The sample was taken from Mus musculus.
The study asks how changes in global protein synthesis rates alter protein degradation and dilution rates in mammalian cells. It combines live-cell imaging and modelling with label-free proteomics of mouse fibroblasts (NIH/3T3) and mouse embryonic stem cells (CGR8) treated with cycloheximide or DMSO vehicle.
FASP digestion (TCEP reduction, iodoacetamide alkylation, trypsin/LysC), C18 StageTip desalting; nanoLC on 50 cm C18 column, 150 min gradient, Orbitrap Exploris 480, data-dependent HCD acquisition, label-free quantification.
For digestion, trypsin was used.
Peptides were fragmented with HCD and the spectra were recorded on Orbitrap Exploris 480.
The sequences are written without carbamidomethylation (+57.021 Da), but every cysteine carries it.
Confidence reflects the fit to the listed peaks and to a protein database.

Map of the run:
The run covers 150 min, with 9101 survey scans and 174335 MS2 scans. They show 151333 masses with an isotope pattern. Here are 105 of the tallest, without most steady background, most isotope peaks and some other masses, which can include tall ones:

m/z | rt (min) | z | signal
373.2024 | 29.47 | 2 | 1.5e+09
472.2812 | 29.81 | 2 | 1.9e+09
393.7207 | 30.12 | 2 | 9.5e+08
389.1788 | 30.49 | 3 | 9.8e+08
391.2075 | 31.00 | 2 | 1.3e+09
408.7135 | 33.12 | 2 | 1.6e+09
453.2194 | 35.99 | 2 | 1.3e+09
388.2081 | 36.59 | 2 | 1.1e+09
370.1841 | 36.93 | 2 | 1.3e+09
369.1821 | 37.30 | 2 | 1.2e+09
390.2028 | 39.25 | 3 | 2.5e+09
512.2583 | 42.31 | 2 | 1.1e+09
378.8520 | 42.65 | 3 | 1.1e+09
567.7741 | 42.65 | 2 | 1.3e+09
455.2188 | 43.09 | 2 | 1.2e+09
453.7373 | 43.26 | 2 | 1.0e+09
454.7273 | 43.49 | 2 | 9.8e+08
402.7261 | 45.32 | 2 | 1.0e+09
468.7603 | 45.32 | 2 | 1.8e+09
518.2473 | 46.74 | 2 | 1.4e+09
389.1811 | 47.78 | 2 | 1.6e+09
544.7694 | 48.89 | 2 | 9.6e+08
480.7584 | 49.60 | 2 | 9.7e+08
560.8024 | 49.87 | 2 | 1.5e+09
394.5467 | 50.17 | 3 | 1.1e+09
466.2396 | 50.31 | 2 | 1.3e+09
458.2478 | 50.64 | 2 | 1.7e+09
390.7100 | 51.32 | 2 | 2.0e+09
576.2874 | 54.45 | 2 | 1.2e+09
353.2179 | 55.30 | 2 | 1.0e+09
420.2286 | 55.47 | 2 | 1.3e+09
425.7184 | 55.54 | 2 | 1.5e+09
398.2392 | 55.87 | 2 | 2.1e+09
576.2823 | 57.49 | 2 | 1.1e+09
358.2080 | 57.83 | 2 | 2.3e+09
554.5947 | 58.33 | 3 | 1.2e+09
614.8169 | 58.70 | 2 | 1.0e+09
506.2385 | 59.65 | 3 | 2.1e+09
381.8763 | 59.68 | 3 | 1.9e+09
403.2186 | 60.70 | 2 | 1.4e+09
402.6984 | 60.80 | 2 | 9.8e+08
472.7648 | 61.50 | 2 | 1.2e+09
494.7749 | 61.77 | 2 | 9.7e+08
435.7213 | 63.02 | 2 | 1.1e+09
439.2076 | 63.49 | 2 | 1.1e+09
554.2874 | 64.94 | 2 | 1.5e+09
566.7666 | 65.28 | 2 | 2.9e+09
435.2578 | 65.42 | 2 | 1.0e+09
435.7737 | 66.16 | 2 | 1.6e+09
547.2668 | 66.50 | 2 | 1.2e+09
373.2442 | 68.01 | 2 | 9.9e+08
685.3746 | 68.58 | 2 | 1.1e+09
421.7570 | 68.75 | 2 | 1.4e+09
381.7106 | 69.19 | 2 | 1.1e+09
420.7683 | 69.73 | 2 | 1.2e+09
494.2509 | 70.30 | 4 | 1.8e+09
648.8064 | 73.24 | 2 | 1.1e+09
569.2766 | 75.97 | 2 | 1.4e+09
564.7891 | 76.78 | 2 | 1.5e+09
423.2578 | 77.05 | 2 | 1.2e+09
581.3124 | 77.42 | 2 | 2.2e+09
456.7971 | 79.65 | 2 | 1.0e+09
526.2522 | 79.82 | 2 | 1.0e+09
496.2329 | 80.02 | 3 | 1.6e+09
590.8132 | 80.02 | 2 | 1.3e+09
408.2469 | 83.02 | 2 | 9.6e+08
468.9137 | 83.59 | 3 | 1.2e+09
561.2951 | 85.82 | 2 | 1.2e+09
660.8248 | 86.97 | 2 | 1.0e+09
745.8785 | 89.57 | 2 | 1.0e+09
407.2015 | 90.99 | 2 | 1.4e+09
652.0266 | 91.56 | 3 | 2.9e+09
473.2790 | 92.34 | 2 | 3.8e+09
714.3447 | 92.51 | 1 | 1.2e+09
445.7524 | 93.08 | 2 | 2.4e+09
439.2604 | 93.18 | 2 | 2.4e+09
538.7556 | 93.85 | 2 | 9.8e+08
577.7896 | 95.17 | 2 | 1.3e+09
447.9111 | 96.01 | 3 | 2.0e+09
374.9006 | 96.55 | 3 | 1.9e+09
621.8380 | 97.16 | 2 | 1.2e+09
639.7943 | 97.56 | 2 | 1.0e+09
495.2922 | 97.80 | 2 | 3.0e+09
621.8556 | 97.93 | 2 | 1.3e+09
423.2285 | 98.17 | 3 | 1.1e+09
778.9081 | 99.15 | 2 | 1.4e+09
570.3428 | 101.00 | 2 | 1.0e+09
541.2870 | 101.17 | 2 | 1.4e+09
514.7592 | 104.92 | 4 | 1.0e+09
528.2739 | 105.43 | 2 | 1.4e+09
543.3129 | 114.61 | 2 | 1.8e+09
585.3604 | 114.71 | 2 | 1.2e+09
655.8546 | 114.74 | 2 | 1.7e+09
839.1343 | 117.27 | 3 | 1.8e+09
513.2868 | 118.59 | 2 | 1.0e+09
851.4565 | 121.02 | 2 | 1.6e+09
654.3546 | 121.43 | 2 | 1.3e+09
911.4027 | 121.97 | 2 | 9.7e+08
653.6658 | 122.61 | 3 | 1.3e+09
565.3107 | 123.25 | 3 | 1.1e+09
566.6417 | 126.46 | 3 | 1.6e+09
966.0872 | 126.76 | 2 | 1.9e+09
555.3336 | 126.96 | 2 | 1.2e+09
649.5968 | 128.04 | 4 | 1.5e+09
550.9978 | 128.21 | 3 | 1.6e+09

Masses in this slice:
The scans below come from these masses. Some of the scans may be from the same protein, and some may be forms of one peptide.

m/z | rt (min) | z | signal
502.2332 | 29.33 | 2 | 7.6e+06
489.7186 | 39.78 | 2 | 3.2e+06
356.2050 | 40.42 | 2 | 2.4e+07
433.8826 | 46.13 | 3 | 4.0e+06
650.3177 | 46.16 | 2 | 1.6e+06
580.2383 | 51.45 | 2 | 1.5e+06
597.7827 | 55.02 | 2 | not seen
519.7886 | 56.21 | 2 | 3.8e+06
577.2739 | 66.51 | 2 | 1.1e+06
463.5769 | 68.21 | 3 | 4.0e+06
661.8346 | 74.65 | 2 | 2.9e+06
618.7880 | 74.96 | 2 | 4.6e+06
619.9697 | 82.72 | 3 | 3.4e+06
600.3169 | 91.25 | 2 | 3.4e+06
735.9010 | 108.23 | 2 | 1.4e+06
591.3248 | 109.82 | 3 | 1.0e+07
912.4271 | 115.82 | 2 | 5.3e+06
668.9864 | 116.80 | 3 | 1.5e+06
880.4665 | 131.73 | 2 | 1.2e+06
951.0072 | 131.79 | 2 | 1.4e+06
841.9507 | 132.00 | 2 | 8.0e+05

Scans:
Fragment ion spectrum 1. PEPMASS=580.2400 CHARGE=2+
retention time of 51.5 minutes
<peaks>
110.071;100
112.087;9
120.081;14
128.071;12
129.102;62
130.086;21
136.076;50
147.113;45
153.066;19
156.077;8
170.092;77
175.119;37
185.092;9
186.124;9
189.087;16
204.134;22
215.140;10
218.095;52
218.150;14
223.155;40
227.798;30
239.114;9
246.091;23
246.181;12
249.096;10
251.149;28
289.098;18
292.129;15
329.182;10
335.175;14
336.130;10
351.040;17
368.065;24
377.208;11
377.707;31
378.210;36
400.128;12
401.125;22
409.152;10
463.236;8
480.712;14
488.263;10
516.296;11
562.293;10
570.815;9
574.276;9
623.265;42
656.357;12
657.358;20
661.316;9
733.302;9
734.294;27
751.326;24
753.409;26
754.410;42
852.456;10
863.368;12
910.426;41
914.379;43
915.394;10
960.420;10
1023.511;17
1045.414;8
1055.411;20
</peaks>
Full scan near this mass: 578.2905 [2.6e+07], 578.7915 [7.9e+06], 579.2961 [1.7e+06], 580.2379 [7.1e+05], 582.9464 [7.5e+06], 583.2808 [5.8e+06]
Peptide call: NMYQCQMGK
Match confidence: confident
Explained peaks: {"129.102": "y_1-H2O", "218.095": "a_2", "136.076": "Y immonium", "147.113": "y_1", "914.379": "y_7", "623.265": "y_5", "734.294": "y_6-NH3", "751.326": "y_6", "246.091": "b_2", "204.134": "y_2", "130.086": "y_1-NH3", "335.175": "y_3", "409.152": "b_3", "186.124": "y_2-H2O", "1045.414": "y_8", "463.236": "y_4"}

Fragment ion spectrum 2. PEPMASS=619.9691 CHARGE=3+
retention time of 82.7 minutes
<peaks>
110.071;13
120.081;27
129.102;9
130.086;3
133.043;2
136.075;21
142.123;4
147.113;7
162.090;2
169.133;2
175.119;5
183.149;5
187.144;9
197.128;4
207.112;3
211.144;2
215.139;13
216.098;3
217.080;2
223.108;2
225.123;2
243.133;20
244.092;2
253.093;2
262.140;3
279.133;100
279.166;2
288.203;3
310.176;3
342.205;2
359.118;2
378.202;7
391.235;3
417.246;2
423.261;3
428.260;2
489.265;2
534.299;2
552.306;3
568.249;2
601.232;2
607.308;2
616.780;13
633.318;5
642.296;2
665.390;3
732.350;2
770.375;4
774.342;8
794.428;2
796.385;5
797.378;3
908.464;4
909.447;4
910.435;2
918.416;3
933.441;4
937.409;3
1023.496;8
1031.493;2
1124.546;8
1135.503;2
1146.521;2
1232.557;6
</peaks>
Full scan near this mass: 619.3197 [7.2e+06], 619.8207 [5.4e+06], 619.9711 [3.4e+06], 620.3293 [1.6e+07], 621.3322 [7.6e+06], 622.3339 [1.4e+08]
Peptide call: FSQVLHDIGENEGGIDK
Match confidence: confident
Explained peaks: {"120.081": "F immonium", "110.071": "H immonium", "129.102": "y_1-H2O", "147.113": "y_1", "130.086": "y_1-NH3", "207.112": "a_2", "918.416": "y_9", "262.140": "y_2", "1146.521": "y_11", "642.296": "y_12++", "489.265": "y_5", "732.350": "y_7", "1031.493": "y_10"}

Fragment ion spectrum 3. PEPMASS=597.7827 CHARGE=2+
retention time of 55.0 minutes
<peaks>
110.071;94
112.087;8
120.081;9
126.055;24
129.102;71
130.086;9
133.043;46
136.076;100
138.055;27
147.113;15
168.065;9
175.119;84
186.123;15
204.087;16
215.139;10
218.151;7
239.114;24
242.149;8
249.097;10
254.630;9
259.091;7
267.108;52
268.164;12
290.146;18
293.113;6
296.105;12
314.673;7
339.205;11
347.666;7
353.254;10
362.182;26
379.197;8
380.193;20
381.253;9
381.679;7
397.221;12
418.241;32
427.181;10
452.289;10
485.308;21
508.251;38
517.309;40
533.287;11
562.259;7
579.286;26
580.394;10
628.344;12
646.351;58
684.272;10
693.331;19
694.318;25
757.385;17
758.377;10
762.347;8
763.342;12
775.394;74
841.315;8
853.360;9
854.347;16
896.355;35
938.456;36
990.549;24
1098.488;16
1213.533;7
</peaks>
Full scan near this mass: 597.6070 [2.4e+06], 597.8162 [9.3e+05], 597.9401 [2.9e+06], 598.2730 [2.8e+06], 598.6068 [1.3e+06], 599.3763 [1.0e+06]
Peptide call: LGKPDFDCSR
Match confidence: fairly confident
Explained peaks: {"175.119": "y_1", "133.043": "C(cam) immonium", "896.355": "y_7", "684.272": "y_5", "120.081": "F immonium", "112.087": "R-NH3 immonium"}
Probably mixed in: HELQANCYEEVKDR, 3+, precursor 597.61. Ions: b_2 267.108, y_2 290.146, b_3 380.193, y_3 418.241, b_4 508.251, y_4 517.309, b_5 579.286, y_5 646.351, b_6 693.331, y_6 775.394, b_7 853.360, y_7 938.456, y_8 1098.488

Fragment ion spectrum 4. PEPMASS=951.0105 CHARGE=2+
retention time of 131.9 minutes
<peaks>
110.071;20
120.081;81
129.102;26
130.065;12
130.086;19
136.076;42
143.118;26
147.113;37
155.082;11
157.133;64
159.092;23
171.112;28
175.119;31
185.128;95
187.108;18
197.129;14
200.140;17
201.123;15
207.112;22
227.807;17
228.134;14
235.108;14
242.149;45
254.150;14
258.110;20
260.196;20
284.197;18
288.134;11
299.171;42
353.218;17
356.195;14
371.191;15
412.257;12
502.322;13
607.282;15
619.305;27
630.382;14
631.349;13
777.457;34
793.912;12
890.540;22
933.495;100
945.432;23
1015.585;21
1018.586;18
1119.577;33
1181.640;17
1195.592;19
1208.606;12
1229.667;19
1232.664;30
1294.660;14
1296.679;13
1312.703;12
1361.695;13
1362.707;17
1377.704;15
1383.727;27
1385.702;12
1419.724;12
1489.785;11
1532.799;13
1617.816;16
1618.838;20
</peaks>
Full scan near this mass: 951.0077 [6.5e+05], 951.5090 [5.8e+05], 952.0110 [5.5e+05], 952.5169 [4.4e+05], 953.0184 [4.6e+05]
Peptide call: ALVSFSDYQIFQELIK
Match confidence: confident
Explained peaks: {"185.128": "b_2", "120.081": "F immonium", "157.133": "a_2", "136.076": "Y immonium", "147.113": "y_1", "777.457": "y_6", "1383.727": "y_11", "129.102": "y_1-H2O", "890.540": "y_7", "260.196": "y_2", "130.086": "y_1-NH3", "284.197": "b_3", "1018.586": "y_8", "353.218": "b_4-H2O", "1181.640": "y_9", "1617.816": "y_13", "371.191": "int. QEL", "630.382": "y_5", "502.322": "y_4", "1296.679": "y_10"}

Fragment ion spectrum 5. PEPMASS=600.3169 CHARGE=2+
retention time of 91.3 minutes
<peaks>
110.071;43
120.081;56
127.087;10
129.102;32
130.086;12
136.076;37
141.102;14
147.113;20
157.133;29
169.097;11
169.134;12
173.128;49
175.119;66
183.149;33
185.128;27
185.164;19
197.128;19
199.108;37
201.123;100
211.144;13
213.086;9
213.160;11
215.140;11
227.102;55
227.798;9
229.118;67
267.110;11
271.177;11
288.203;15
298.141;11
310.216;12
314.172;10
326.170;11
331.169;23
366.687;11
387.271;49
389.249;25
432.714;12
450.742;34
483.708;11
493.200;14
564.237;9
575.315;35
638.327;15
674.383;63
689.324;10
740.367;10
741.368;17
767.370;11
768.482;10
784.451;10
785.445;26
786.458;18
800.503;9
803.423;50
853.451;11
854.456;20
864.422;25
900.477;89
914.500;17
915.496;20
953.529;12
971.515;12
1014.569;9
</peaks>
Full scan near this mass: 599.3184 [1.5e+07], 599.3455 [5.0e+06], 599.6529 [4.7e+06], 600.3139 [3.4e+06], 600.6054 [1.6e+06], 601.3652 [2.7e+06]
Peptide call: DLAPEVADTLR
Match confidence: confident
Explained peaks: {"201.123": "a_2", "900.477": "y_8", "229.118": "b_2", "175.119": "y_1", "674.383": "y_6", "803.423": "y_7", "575.315": "y_5", "450.742": "y_8++", "389.249": "y_3", "288.203": "y_2", "971.515": "y_9", "271.177": "y_2-NH3", "326.170": "int. PEV", "298.141": "int. APE"}

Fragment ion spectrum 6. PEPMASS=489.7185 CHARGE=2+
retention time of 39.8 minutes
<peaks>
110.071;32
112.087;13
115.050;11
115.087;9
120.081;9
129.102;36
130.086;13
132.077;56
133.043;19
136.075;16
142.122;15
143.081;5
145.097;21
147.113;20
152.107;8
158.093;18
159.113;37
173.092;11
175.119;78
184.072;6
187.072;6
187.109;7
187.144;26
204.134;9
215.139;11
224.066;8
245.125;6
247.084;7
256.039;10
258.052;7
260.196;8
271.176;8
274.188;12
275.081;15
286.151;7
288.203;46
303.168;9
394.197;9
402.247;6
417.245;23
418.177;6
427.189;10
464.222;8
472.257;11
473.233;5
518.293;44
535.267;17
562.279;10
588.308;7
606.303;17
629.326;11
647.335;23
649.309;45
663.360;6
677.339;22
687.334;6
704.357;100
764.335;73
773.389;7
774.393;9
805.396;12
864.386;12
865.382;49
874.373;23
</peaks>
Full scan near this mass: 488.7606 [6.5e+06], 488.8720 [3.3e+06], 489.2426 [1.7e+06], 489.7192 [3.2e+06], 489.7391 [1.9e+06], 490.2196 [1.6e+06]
Peptide call: NCGETELR
Match confidence: confident
Explained peaks: {"704.357": "y_6", "175.119": "y_1", "288.203": "y_2", "518.293": "y_4", "647.335": "y_5", "417.245": "y_3", "133.043": "C(cam) immonium", "158.093": "y_1-NH3", "275.081": "b_2", "112.087": "R-NH3 immonium", "864.386": "y_7", "629.326": "y_5-H2O", "271.176": "y_2-NH3", "247.084": "a_2", "258.052": "b_2-NH3", "687.334": "y_6-NH3"}

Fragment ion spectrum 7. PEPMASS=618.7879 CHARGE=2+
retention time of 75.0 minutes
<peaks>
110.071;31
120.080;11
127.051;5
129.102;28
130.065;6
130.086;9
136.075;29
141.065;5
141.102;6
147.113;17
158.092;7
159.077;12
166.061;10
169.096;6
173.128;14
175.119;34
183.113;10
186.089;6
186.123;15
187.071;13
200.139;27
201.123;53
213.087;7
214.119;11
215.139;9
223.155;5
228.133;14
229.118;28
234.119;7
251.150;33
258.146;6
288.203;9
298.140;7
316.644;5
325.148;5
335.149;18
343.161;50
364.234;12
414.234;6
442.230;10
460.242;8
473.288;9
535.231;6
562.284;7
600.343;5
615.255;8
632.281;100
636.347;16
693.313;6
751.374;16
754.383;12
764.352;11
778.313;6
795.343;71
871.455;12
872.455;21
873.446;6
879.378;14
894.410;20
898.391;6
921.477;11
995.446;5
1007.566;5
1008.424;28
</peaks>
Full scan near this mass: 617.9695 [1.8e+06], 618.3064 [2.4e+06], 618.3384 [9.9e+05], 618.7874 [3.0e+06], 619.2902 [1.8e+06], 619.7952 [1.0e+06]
Peptide call: DLNVYPAECR
Match confidence: confident
Explained peaks: {"632.281": "y_5", "795.343": "y_6", "201.123": "a_2", "343.161": "b_3", "175.119": "y_1", "136.075": "Y immonium", "229.118": "b_2", "200.139": "int. LN-CO", "894.410": "y_7", "335.149": "y_2", "186.123": "int. NV-CO", "228.133": "int. LN", "214.119": "int. NV", "442.230": "b_4", "615.255": "y_5-NH3", "158.092": "y_1-NH3", "298.140": "int. PAE", "414.234": "a_4", "535.231": "y_4", "141.102": "int. PA-CO", "169.096": "int. PA", "778.313": "y_6-NH3", "316.644": "y_5++", "325.148": "b_3-H2O"}

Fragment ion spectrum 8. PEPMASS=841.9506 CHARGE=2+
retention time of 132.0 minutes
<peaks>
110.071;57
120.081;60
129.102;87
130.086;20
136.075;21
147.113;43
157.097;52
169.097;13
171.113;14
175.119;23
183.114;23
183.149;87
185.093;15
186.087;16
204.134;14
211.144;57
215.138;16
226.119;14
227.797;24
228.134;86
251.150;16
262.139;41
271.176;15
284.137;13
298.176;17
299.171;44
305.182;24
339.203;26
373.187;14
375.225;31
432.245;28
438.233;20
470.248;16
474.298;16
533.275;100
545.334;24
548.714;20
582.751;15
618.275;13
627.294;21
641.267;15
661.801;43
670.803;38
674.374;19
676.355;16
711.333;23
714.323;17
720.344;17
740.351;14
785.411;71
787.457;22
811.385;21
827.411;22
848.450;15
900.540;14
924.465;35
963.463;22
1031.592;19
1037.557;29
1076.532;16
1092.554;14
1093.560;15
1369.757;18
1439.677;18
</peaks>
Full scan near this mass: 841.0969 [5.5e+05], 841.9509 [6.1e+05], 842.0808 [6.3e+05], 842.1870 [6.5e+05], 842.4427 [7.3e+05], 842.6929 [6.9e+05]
Peptide call: IPPWMEVALIPMTGK
Match confidence: confident
Explained peaks: {"533.275": "y_5", "129.102": "y_1-H2O", "183.149": "a_2", "785.411": "y_14++", "211.144": "b_2", "147.113": "y_1", "924.465": "b_8", "1037.557": "b_9", "305.182": "y_3", "130.086": "y_1-NH3", "714.323": "int. PWMEVA", "204.134": "y_2"}

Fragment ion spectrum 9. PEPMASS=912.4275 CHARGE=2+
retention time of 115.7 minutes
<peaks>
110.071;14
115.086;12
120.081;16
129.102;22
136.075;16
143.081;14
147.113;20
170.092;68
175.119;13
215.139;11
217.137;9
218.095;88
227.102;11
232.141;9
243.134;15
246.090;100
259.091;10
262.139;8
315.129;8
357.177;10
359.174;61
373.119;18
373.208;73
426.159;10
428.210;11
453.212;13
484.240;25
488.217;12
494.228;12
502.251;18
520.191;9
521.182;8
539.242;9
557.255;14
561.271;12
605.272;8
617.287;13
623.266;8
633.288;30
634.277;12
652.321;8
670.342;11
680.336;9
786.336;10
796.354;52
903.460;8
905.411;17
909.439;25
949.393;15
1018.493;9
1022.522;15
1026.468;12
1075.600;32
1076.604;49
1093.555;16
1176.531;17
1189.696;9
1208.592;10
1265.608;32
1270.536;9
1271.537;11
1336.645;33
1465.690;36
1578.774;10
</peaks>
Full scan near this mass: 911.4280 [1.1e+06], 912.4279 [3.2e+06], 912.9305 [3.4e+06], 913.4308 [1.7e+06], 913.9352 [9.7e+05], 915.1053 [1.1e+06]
Peptide call: NMIEAGDALIYMEPEK
Match confidence: confident
Explained peaks: {"246.090": "b_2", "218.095": "a_2", "373.208": "y_3", "359.174": "b_3", "796.354": "y_6", "1465.690": "y_13", "1336.645": "y_12", "1265.608": "y_11", "633.288": "y_5", "484.240": "y_4-H2O", "909.439": "y_7", "129.102": "y_1-H2O", "147.113": "y_1", "502.251": "y_4", "1093.555": "y_9", "136.075": "Y immonium", "1022.522": "y_8", "243.134": "int. IE", "488.217": "b_4", "227.102": "int. EP", "215.139": "int. IE-CO", "357.177": "int. GDAL", "1578.774": "y_14", "1208.592": "y_10", "315.129": "int. AGDA"}

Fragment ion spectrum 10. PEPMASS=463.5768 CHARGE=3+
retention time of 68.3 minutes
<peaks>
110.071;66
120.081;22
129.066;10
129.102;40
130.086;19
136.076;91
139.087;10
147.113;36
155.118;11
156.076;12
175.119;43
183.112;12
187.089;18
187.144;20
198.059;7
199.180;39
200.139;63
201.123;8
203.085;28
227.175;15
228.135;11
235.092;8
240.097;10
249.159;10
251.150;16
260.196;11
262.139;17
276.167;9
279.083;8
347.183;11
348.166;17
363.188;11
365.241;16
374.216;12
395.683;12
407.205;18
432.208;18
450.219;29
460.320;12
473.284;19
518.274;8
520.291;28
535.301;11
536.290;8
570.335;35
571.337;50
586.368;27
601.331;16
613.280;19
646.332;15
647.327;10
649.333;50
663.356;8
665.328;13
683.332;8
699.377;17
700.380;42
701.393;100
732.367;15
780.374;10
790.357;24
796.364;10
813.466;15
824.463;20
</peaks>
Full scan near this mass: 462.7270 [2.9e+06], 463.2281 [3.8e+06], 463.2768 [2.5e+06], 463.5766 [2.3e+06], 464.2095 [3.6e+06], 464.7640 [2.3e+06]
Peptide call: QVHIGQLYSTDK
Match confidence: confident
Explained peaks: {"136.076": "Y immonium", "110.071": "H immonium", "200.139": "a_2", "129.102": "y_1-H2O", "147.113": "y_1", "450.219": "y_4", "613.280": "y_5", "130.086": "y_1-NH3", "432.208": "y_4-H2O", "348.166": "b_3-NH3", "262.139": "y_2", "646.332": "b_6-NH3", "228.135": "b_2", "363.188": "y_3", "535.301": "b_5", "347.183": "b_3-H2O", "518.274": "b_5-NH3", "663.356": "b_6"}
Probably mixed in: MM(ox)EIMTR, 2+, precursor 464.21. Ions: y_1 175.119, y_2 276.167, b_2 279.083, y_3 407.205, y_4 520.291, y_5 649.333, y_6 796.364

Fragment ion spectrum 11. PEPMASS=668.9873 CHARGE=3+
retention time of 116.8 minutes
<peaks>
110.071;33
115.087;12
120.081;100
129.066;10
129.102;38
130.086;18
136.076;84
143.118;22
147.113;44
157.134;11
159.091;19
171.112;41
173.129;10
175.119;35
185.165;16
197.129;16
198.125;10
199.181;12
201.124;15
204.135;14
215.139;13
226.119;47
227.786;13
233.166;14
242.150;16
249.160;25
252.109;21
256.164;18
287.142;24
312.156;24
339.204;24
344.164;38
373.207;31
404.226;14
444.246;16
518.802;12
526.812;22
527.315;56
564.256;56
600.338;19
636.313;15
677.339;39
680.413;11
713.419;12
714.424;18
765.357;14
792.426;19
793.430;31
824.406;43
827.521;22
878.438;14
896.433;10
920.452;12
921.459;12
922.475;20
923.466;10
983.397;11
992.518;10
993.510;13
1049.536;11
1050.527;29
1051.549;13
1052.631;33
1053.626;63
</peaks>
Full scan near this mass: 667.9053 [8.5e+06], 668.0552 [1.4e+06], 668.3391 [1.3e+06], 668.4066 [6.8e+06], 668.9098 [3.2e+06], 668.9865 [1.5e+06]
Peptide call: YIGFETANGDIFICTQR
Match confidence: fairly confident
Explained peaks: {"120.081": "F immonium", "136.076": "Y immonium", "564.256": "y_4", "824.406": "y_6", "677.339": "y_5", "175.119": "y_1", "249.160": "a_2", "404.226": "y_3", "921.459": "y_16++"}
Probably mixed in: GLIPQLIGVAPEK, 2+, precursor 667.91. Ions: y_1 147.113, b_2 171.112, y_3 373.207, y_4 444.246, y_6 600.338, y_7 713.419

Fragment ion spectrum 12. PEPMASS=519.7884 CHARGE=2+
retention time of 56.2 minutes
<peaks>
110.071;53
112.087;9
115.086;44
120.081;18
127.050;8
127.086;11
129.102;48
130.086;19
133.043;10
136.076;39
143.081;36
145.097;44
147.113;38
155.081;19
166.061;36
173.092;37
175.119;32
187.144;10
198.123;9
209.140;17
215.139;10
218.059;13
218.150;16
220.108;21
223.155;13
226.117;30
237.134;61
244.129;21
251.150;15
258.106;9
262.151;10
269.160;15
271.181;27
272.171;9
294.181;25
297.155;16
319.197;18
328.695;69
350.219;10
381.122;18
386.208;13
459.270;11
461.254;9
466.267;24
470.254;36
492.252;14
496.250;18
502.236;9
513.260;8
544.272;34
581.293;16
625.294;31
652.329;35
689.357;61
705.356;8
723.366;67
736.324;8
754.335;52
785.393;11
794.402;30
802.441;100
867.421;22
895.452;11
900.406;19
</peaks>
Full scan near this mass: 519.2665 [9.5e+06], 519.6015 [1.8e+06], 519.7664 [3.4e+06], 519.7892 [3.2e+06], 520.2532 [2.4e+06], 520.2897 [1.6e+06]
Peptide call: VHLTENGLR
Match confidence: confident
Explained peaks: {"802.441": "y_7", "689.357": "y_6", "237.134": "b_2", "110.071": "H immonium", "470.254": "y_8++", "175.119": "y_1", "209.140": "a_2", "459.270": "y_4", "350.219": "b_3", "112.087": "R-NH3 immonium"}
Probably mixed in: AATAAADFTAK, 2+, precursor 519.27. Ions: b_2 143.081, y_1 147.113, y_2 218.150, b_3 244.129, y_3 319.197, y_4 466.267, y_5 581.293, y_6 652.329, y_7 723.366, y_8 794.402, y_9 895.452

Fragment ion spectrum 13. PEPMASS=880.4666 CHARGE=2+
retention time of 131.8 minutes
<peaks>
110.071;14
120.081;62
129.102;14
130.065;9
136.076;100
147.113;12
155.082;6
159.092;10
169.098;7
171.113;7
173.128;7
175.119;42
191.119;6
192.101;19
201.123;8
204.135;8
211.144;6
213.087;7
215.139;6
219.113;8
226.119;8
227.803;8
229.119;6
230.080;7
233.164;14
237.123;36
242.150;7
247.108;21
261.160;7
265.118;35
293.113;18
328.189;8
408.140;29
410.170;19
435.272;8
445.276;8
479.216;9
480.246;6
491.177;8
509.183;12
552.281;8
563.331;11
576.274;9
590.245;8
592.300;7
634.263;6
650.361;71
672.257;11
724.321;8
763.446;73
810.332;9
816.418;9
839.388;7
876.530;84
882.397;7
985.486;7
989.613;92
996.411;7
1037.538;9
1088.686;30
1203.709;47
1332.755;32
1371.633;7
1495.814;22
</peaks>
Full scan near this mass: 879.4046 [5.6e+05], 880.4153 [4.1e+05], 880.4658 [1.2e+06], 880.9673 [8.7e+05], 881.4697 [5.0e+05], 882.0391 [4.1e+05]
Peptide call: YTYEDVLLLSQFIR
Match confidence: confident
Explained peaks: {"136.076": "Y immonium", "989.613": "y_8", "876.530": "y_7", "763.446": "y_6", "650.361": "y_5", "120.081": "F immonium", "1203.709": "y_10", "175.119": "y_1", "237.123": "a_2", "265.118": "b_2", "1332.755": "y_11", "1088.686": "y_9", "408.140": "int. YED", "1495.814": "y_12", "247.108": "b_2-H2O", "410.170": "b_3-H2O", "293.113": "int. YE", "233.164": "int. FI-CO", "672.257": "b_5", "563.331": "y_4", "435.272": "y_3", "201.123": "int. LS", "328.189": "int. DVL", "173.128": "int. LS-CO", "261.160": "int. FI"}

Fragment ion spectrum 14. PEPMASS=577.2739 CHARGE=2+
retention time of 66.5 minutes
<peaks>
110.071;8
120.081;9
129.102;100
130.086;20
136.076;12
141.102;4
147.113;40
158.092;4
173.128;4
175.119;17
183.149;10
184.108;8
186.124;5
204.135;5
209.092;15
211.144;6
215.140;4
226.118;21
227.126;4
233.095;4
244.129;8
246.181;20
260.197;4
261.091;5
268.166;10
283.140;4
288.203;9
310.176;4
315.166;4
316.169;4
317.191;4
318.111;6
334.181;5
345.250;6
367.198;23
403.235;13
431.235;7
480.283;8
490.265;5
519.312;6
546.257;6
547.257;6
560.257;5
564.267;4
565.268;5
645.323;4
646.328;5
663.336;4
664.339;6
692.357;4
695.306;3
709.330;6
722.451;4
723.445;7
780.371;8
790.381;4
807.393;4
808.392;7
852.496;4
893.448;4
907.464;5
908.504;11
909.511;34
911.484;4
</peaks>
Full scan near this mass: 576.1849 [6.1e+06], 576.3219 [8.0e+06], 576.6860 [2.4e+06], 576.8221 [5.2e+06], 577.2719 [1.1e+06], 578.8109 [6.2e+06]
Peptide call: EMLASCSSLR
Match confidence: leaning
Explained peaks: {"175.119": "y_1", "288.203": "y_2", "780.371": "y_7", "709.330": "y_6", "261.091": "b_2", "158.092": "y_1-NH3", "233.095": "a_2", "893.448": "y_8"}

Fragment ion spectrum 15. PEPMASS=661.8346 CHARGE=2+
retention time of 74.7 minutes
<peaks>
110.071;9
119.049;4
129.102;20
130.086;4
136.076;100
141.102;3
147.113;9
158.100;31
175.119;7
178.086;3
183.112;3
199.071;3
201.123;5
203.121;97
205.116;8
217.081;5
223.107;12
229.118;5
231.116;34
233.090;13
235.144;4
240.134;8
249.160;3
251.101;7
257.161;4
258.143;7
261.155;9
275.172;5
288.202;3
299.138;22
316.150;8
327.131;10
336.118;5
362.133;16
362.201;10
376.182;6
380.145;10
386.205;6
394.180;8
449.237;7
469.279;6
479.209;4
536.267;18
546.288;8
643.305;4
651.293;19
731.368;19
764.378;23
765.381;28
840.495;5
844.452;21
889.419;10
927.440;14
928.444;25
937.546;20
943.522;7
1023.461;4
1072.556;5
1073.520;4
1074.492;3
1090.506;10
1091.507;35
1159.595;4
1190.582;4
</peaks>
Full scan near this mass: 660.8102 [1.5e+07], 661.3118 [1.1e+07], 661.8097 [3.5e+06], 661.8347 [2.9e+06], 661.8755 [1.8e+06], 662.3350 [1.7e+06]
Peptide call: YSQ(deam)VLANGLDNK
Match confidence: confident
Explained peaks: {"136.076": "Y immonium", "844.452": "y_8", "129.102": "y_1-H2O", "731.368": "y_7", "362.133": "b_3-H2O", "233.090": "b_2-H2O", "223.107": "a_2", "380.145": "b_3", "147.113": "y_1", "261.155": "y_2", "546.288": "y_5", "316.150": "int. SQ(deam)V", "251.101": "b_2", "943.522": "y_9", "376.182": "y_3", "1072.556": "y_10", "643.305": "y_6-NH3", "1159.595": "y_11", "130.086": "y_1-NH3", "479.209": "b_4"}

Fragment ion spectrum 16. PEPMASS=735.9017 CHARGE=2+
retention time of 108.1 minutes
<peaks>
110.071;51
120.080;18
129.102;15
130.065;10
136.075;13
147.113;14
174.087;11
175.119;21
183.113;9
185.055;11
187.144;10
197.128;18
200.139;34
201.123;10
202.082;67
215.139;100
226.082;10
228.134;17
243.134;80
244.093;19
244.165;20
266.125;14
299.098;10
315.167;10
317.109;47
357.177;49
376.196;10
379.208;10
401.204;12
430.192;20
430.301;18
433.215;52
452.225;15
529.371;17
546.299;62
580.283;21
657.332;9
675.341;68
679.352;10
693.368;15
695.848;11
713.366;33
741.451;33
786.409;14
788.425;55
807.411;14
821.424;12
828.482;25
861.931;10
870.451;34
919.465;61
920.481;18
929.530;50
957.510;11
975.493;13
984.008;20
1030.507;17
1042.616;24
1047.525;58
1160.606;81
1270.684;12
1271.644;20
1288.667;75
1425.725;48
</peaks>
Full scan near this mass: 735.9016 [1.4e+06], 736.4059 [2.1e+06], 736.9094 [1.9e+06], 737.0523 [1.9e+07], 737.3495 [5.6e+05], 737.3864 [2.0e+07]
Peptide call: LTADISWAVNGVPK
Match confidence: fairly confident
Explained peaks: {"215.139": "b_2", "244.165": "y_2", "197.128": "b_2-H2O", "129.102": "y_1-H2O", "147.113": "y_1", "401.204": "b_4", "957.510": "b_9", "187.144": "a_2", "679.352": "y_13++"}

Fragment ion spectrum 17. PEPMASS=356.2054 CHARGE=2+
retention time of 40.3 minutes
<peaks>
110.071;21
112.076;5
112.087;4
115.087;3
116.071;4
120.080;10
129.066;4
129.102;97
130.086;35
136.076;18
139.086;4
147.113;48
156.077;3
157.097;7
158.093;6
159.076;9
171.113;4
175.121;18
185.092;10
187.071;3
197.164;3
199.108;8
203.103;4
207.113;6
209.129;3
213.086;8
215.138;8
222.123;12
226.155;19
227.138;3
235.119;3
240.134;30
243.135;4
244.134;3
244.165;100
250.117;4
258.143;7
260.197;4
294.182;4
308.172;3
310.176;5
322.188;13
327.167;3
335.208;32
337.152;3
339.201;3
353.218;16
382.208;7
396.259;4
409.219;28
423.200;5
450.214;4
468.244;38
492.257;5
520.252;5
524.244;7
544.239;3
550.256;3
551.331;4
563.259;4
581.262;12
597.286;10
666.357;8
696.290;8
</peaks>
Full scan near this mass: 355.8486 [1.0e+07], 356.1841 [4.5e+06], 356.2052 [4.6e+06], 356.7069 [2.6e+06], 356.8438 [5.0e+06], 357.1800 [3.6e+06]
Peptide call: SSPVPPK
Match confidence: tentative
Explained peaks: {"244.165": "y_2", "129.102": "y_1-H2O", "147.113": "y_1", "468.244": "b_5", "130.086": "y_1-NH3", "226.155": "y_2-H2O", "294.182": "int. PVP", "227.138": "y_2-NH3", "244.134": "a_3"}

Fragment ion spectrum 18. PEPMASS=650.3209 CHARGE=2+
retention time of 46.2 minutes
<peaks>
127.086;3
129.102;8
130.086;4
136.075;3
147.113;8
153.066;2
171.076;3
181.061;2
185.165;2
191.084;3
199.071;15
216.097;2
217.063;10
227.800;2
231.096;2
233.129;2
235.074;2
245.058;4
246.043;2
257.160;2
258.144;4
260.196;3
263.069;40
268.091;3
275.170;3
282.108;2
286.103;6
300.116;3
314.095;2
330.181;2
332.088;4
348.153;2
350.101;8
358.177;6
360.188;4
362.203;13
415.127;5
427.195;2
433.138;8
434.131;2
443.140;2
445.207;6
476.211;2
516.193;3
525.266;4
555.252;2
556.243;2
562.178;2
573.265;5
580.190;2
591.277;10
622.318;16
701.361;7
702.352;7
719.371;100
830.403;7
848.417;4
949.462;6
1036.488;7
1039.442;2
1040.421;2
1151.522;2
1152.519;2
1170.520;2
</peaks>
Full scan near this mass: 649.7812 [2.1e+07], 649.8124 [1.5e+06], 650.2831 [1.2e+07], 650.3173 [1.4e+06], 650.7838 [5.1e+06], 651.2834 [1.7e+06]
Peptide call: IVIEEGCHSQK
Match confidence: fairly confident
Explained peaks: {"362.203": "y_3", "129.102": "y_1-H2O", "147.113": "y_1", "258.144": "y_2-NH3", "130.086": "y_1-NH3", "275.170": "y_2", "257.160": "y_2-H2O", "185.165": "a_2"}
Probably mixed in: M(ox)DSTEPPYSQK, 2+, precursor 649.78. Ions: b_2 263.069, b_3 350.101, y_4 525.266, b_5 580.190, y_5 622.318, y_6 719.371, y_7 848.417, y_8 949.462, y_9 1036.488, y_10 1151.522

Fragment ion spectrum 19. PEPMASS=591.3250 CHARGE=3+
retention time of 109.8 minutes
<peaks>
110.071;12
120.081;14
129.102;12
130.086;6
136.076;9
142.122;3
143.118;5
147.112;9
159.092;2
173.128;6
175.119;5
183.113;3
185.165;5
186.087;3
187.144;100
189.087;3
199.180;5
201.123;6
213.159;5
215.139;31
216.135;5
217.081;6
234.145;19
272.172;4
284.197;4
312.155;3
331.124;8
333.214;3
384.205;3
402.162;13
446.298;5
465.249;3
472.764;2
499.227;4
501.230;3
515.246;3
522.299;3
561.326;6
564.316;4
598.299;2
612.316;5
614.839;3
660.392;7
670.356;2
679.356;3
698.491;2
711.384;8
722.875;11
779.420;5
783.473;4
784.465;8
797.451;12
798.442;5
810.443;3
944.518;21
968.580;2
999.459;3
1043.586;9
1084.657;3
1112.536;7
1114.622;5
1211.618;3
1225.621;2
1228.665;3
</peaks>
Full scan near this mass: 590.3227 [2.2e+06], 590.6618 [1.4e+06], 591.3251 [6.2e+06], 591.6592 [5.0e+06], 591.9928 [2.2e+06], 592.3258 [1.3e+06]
Peptide call: TLISENAVFHVDLVSK
Match confidence: confident
Explained peaks: {"187.144": "a_2", "215.139": "b_2", "944.518": "y_8", "234.145": "y_2", "120.081": "F immonium", "402.162": "int. SENA", "797.451": "y_7", "110.071": "H immonium", "129.102": "y_1-H2O", "722.875": "y_13++", "147.112": "y_1", "1043.586": "y_9", "331.124": "int. SEN", "660.392": "y_6", "201.123": "int. IS", "130.086": "y_1-NH3", "561.326": "y_5", "173.128": "int. IS-CO", "217.081": "int. SE", "213.159": "int. LV", "446.298": "y_4", "185.165": "int. LV-CO", "779.420": "y_14++", "216.135": "y_2-H2O", "1114.622": "y_10", "499.227": "int. FHVD", "1228.665": "y_11", "186.087": "int. NA", "189.087": "int. SE-CO", "614.839": "y_11++", "333.214": "y_3", "679.356": "y_12++", "810.443": "b_8-H2O", "183.113": "int. IS-H2O", "522.299": "y_9++", "384.205": "int. VFH", "472.764": "y_8++", "670.356": "y_12-H2O++"}

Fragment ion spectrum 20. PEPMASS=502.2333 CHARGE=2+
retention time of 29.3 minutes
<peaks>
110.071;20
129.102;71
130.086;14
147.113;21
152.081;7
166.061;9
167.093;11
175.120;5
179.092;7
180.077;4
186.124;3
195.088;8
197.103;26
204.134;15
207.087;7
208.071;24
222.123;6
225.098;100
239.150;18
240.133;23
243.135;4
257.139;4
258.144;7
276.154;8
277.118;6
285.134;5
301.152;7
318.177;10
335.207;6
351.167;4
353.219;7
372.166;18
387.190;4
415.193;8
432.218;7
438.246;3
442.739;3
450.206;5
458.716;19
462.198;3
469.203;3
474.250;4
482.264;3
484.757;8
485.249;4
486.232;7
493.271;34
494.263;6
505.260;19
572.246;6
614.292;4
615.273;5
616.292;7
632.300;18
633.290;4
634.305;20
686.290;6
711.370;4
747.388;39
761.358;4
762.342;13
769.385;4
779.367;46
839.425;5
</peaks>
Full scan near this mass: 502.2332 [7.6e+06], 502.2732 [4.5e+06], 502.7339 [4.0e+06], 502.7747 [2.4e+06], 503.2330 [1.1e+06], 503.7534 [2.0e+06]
Peptide call: SHFEANNGK
Match confidence: confident
Explained peaks: {"225.098": "b_2", "129.102": "y_1-H2O", "779.367": "y_7", "197.103": "a_2", "147.113": "y_1", "110.071": "H immonium", "458.716": "y_8++", "632.300": "y_6", "372.166": "b_3", "204.134": "y_2", "130.086": "y_1-NH3", "762.342": "y_7-NH3", "318.177": "y_3", "415.193": "y_4-NH3", "486.232": "y_5-NH3", "207.087": "b_2-H2O", "432.218": "y_4", "301.152": "y_3-NH3", "686.290": "b_6", "572.246": "b_5", "277.118": "int. FE", "285.134": "int. HF", "615.273": "y_6-NH3", "450.206": "y_8-NH3++", "257.139": "int. HF-CO", "761.358": "y_7-H2O", "614.292": "y_6-H2O", "462.198": "int. FEAN", "186.124": "y_2-H2O"}

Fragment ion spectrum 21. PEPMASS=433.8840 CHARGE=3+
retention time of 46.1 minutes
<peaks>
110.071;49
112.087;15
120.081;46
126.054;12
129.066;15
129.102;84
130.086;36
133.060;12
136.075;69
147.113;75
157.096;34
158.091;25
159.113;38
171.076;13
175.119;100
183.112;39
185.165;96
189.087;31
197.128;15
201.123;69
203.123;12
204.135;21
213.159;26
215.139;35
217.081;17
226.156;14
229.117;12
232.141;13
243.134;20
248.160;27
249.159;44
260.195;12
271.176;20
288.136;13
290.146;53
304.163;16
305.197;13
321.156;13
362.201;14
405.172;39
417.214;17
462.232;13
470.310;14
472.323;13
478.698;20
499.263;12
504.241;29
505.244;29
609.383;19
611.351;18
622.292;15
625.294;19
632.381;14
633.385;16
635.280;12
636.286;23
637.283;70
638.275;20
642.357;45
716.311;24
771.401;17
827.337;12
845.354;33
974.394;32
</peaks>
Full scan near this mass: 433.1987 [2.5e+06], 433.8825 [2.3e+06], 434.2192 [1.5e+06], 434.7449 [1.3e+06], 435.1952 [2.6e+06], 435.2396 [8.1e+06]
Peptide call: IVIEEGCHSQK
Match confidence: confident
Explained peaks: {"185.165": "a_2", "129.102": "y_1-H2O", "147.113": "y_1", "110.071": "H immonium", "130.086": "y_1-NH3", "845.354": "y_7", "974.394": "y_8", "213.159": "b_2", "716.311": "y_6", "478.698": "y_8-H2O++", "362.201": "y_3", "827.337": "y_7-H2O", "499.263": "y_4"}

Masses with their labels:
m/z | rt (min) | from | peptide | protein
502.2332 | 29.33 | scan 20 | SHFEANNGK | Lars1
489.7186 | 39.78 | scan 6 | NCGETELR | Dazap1
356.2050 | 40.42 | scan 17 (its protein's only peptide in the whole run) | SSPVPPK (uncertain) | Rnd1, if the peptide is right (rests on one peptide)
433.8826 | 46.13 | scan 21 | IVIEEGCHSQK | Polr1b
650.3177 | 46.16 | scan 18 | IVIEEGCHSQK | Polr1b
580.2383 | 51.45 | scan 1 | NMYQCQMGK | Polr1b
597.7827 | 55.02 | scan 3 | LGKPDFDCSR | Gfer
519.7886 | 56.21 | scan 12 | VHLTENGLR | Lars1
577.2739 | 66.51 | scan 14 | EMLASCSSLR (uncertain) | Lars1, if the peptide is right
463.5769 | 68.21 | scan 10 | QVHIGQLYSTDK | Lyrm4
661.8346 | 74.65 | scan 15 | YSQ(deam)VLANGLDNK | Rps18
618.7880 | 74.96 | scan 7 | DLNVYPAECR | Polr1b
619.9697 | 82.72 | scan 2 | FSQVLHDIGENEGGIDK | Gbe1
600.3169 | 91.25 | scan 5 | DLAPEVADTLR | Polr1b
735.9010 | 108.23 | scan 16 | LTADISWAVNGVPK | Polr1b
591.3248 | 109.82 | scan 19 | TLISENAVFHVDLVSK | Lars1
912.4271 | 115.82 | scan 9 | NMIEAGDALIYMEPEK | a variant or close relative of Lars1
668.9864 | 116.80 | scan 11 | YIGFETANGDIFICTQR | Lars1
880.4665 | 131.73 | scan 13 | YTYEDVLLLSQFIR | Mrps18a
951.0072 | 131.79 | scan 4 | ALVSFSDYQIFQELIK | Polr1b
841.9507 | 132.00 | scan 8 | IPPWMEVALIPMTGK | Polr1b

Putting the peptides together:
- Scans 1, 4, 5, 7, 8, 16, 18 and 21: 7 peptides of DNA-directed RNA polymerase I subunit RPA2 (Polr1b, P70700). These scans cover residues 95-104, 114-127, 255-270, 288-298, 569-579, 589-603 and 685-693 of its 1135 residues.
- Scans 9, 11, 12, 19 and 20: 5 peptides of Leucine--tRNA ligase, cytoplasmic (Lars1, Q8BMJ2) or of its close relatives. Scan 14 may belong here too.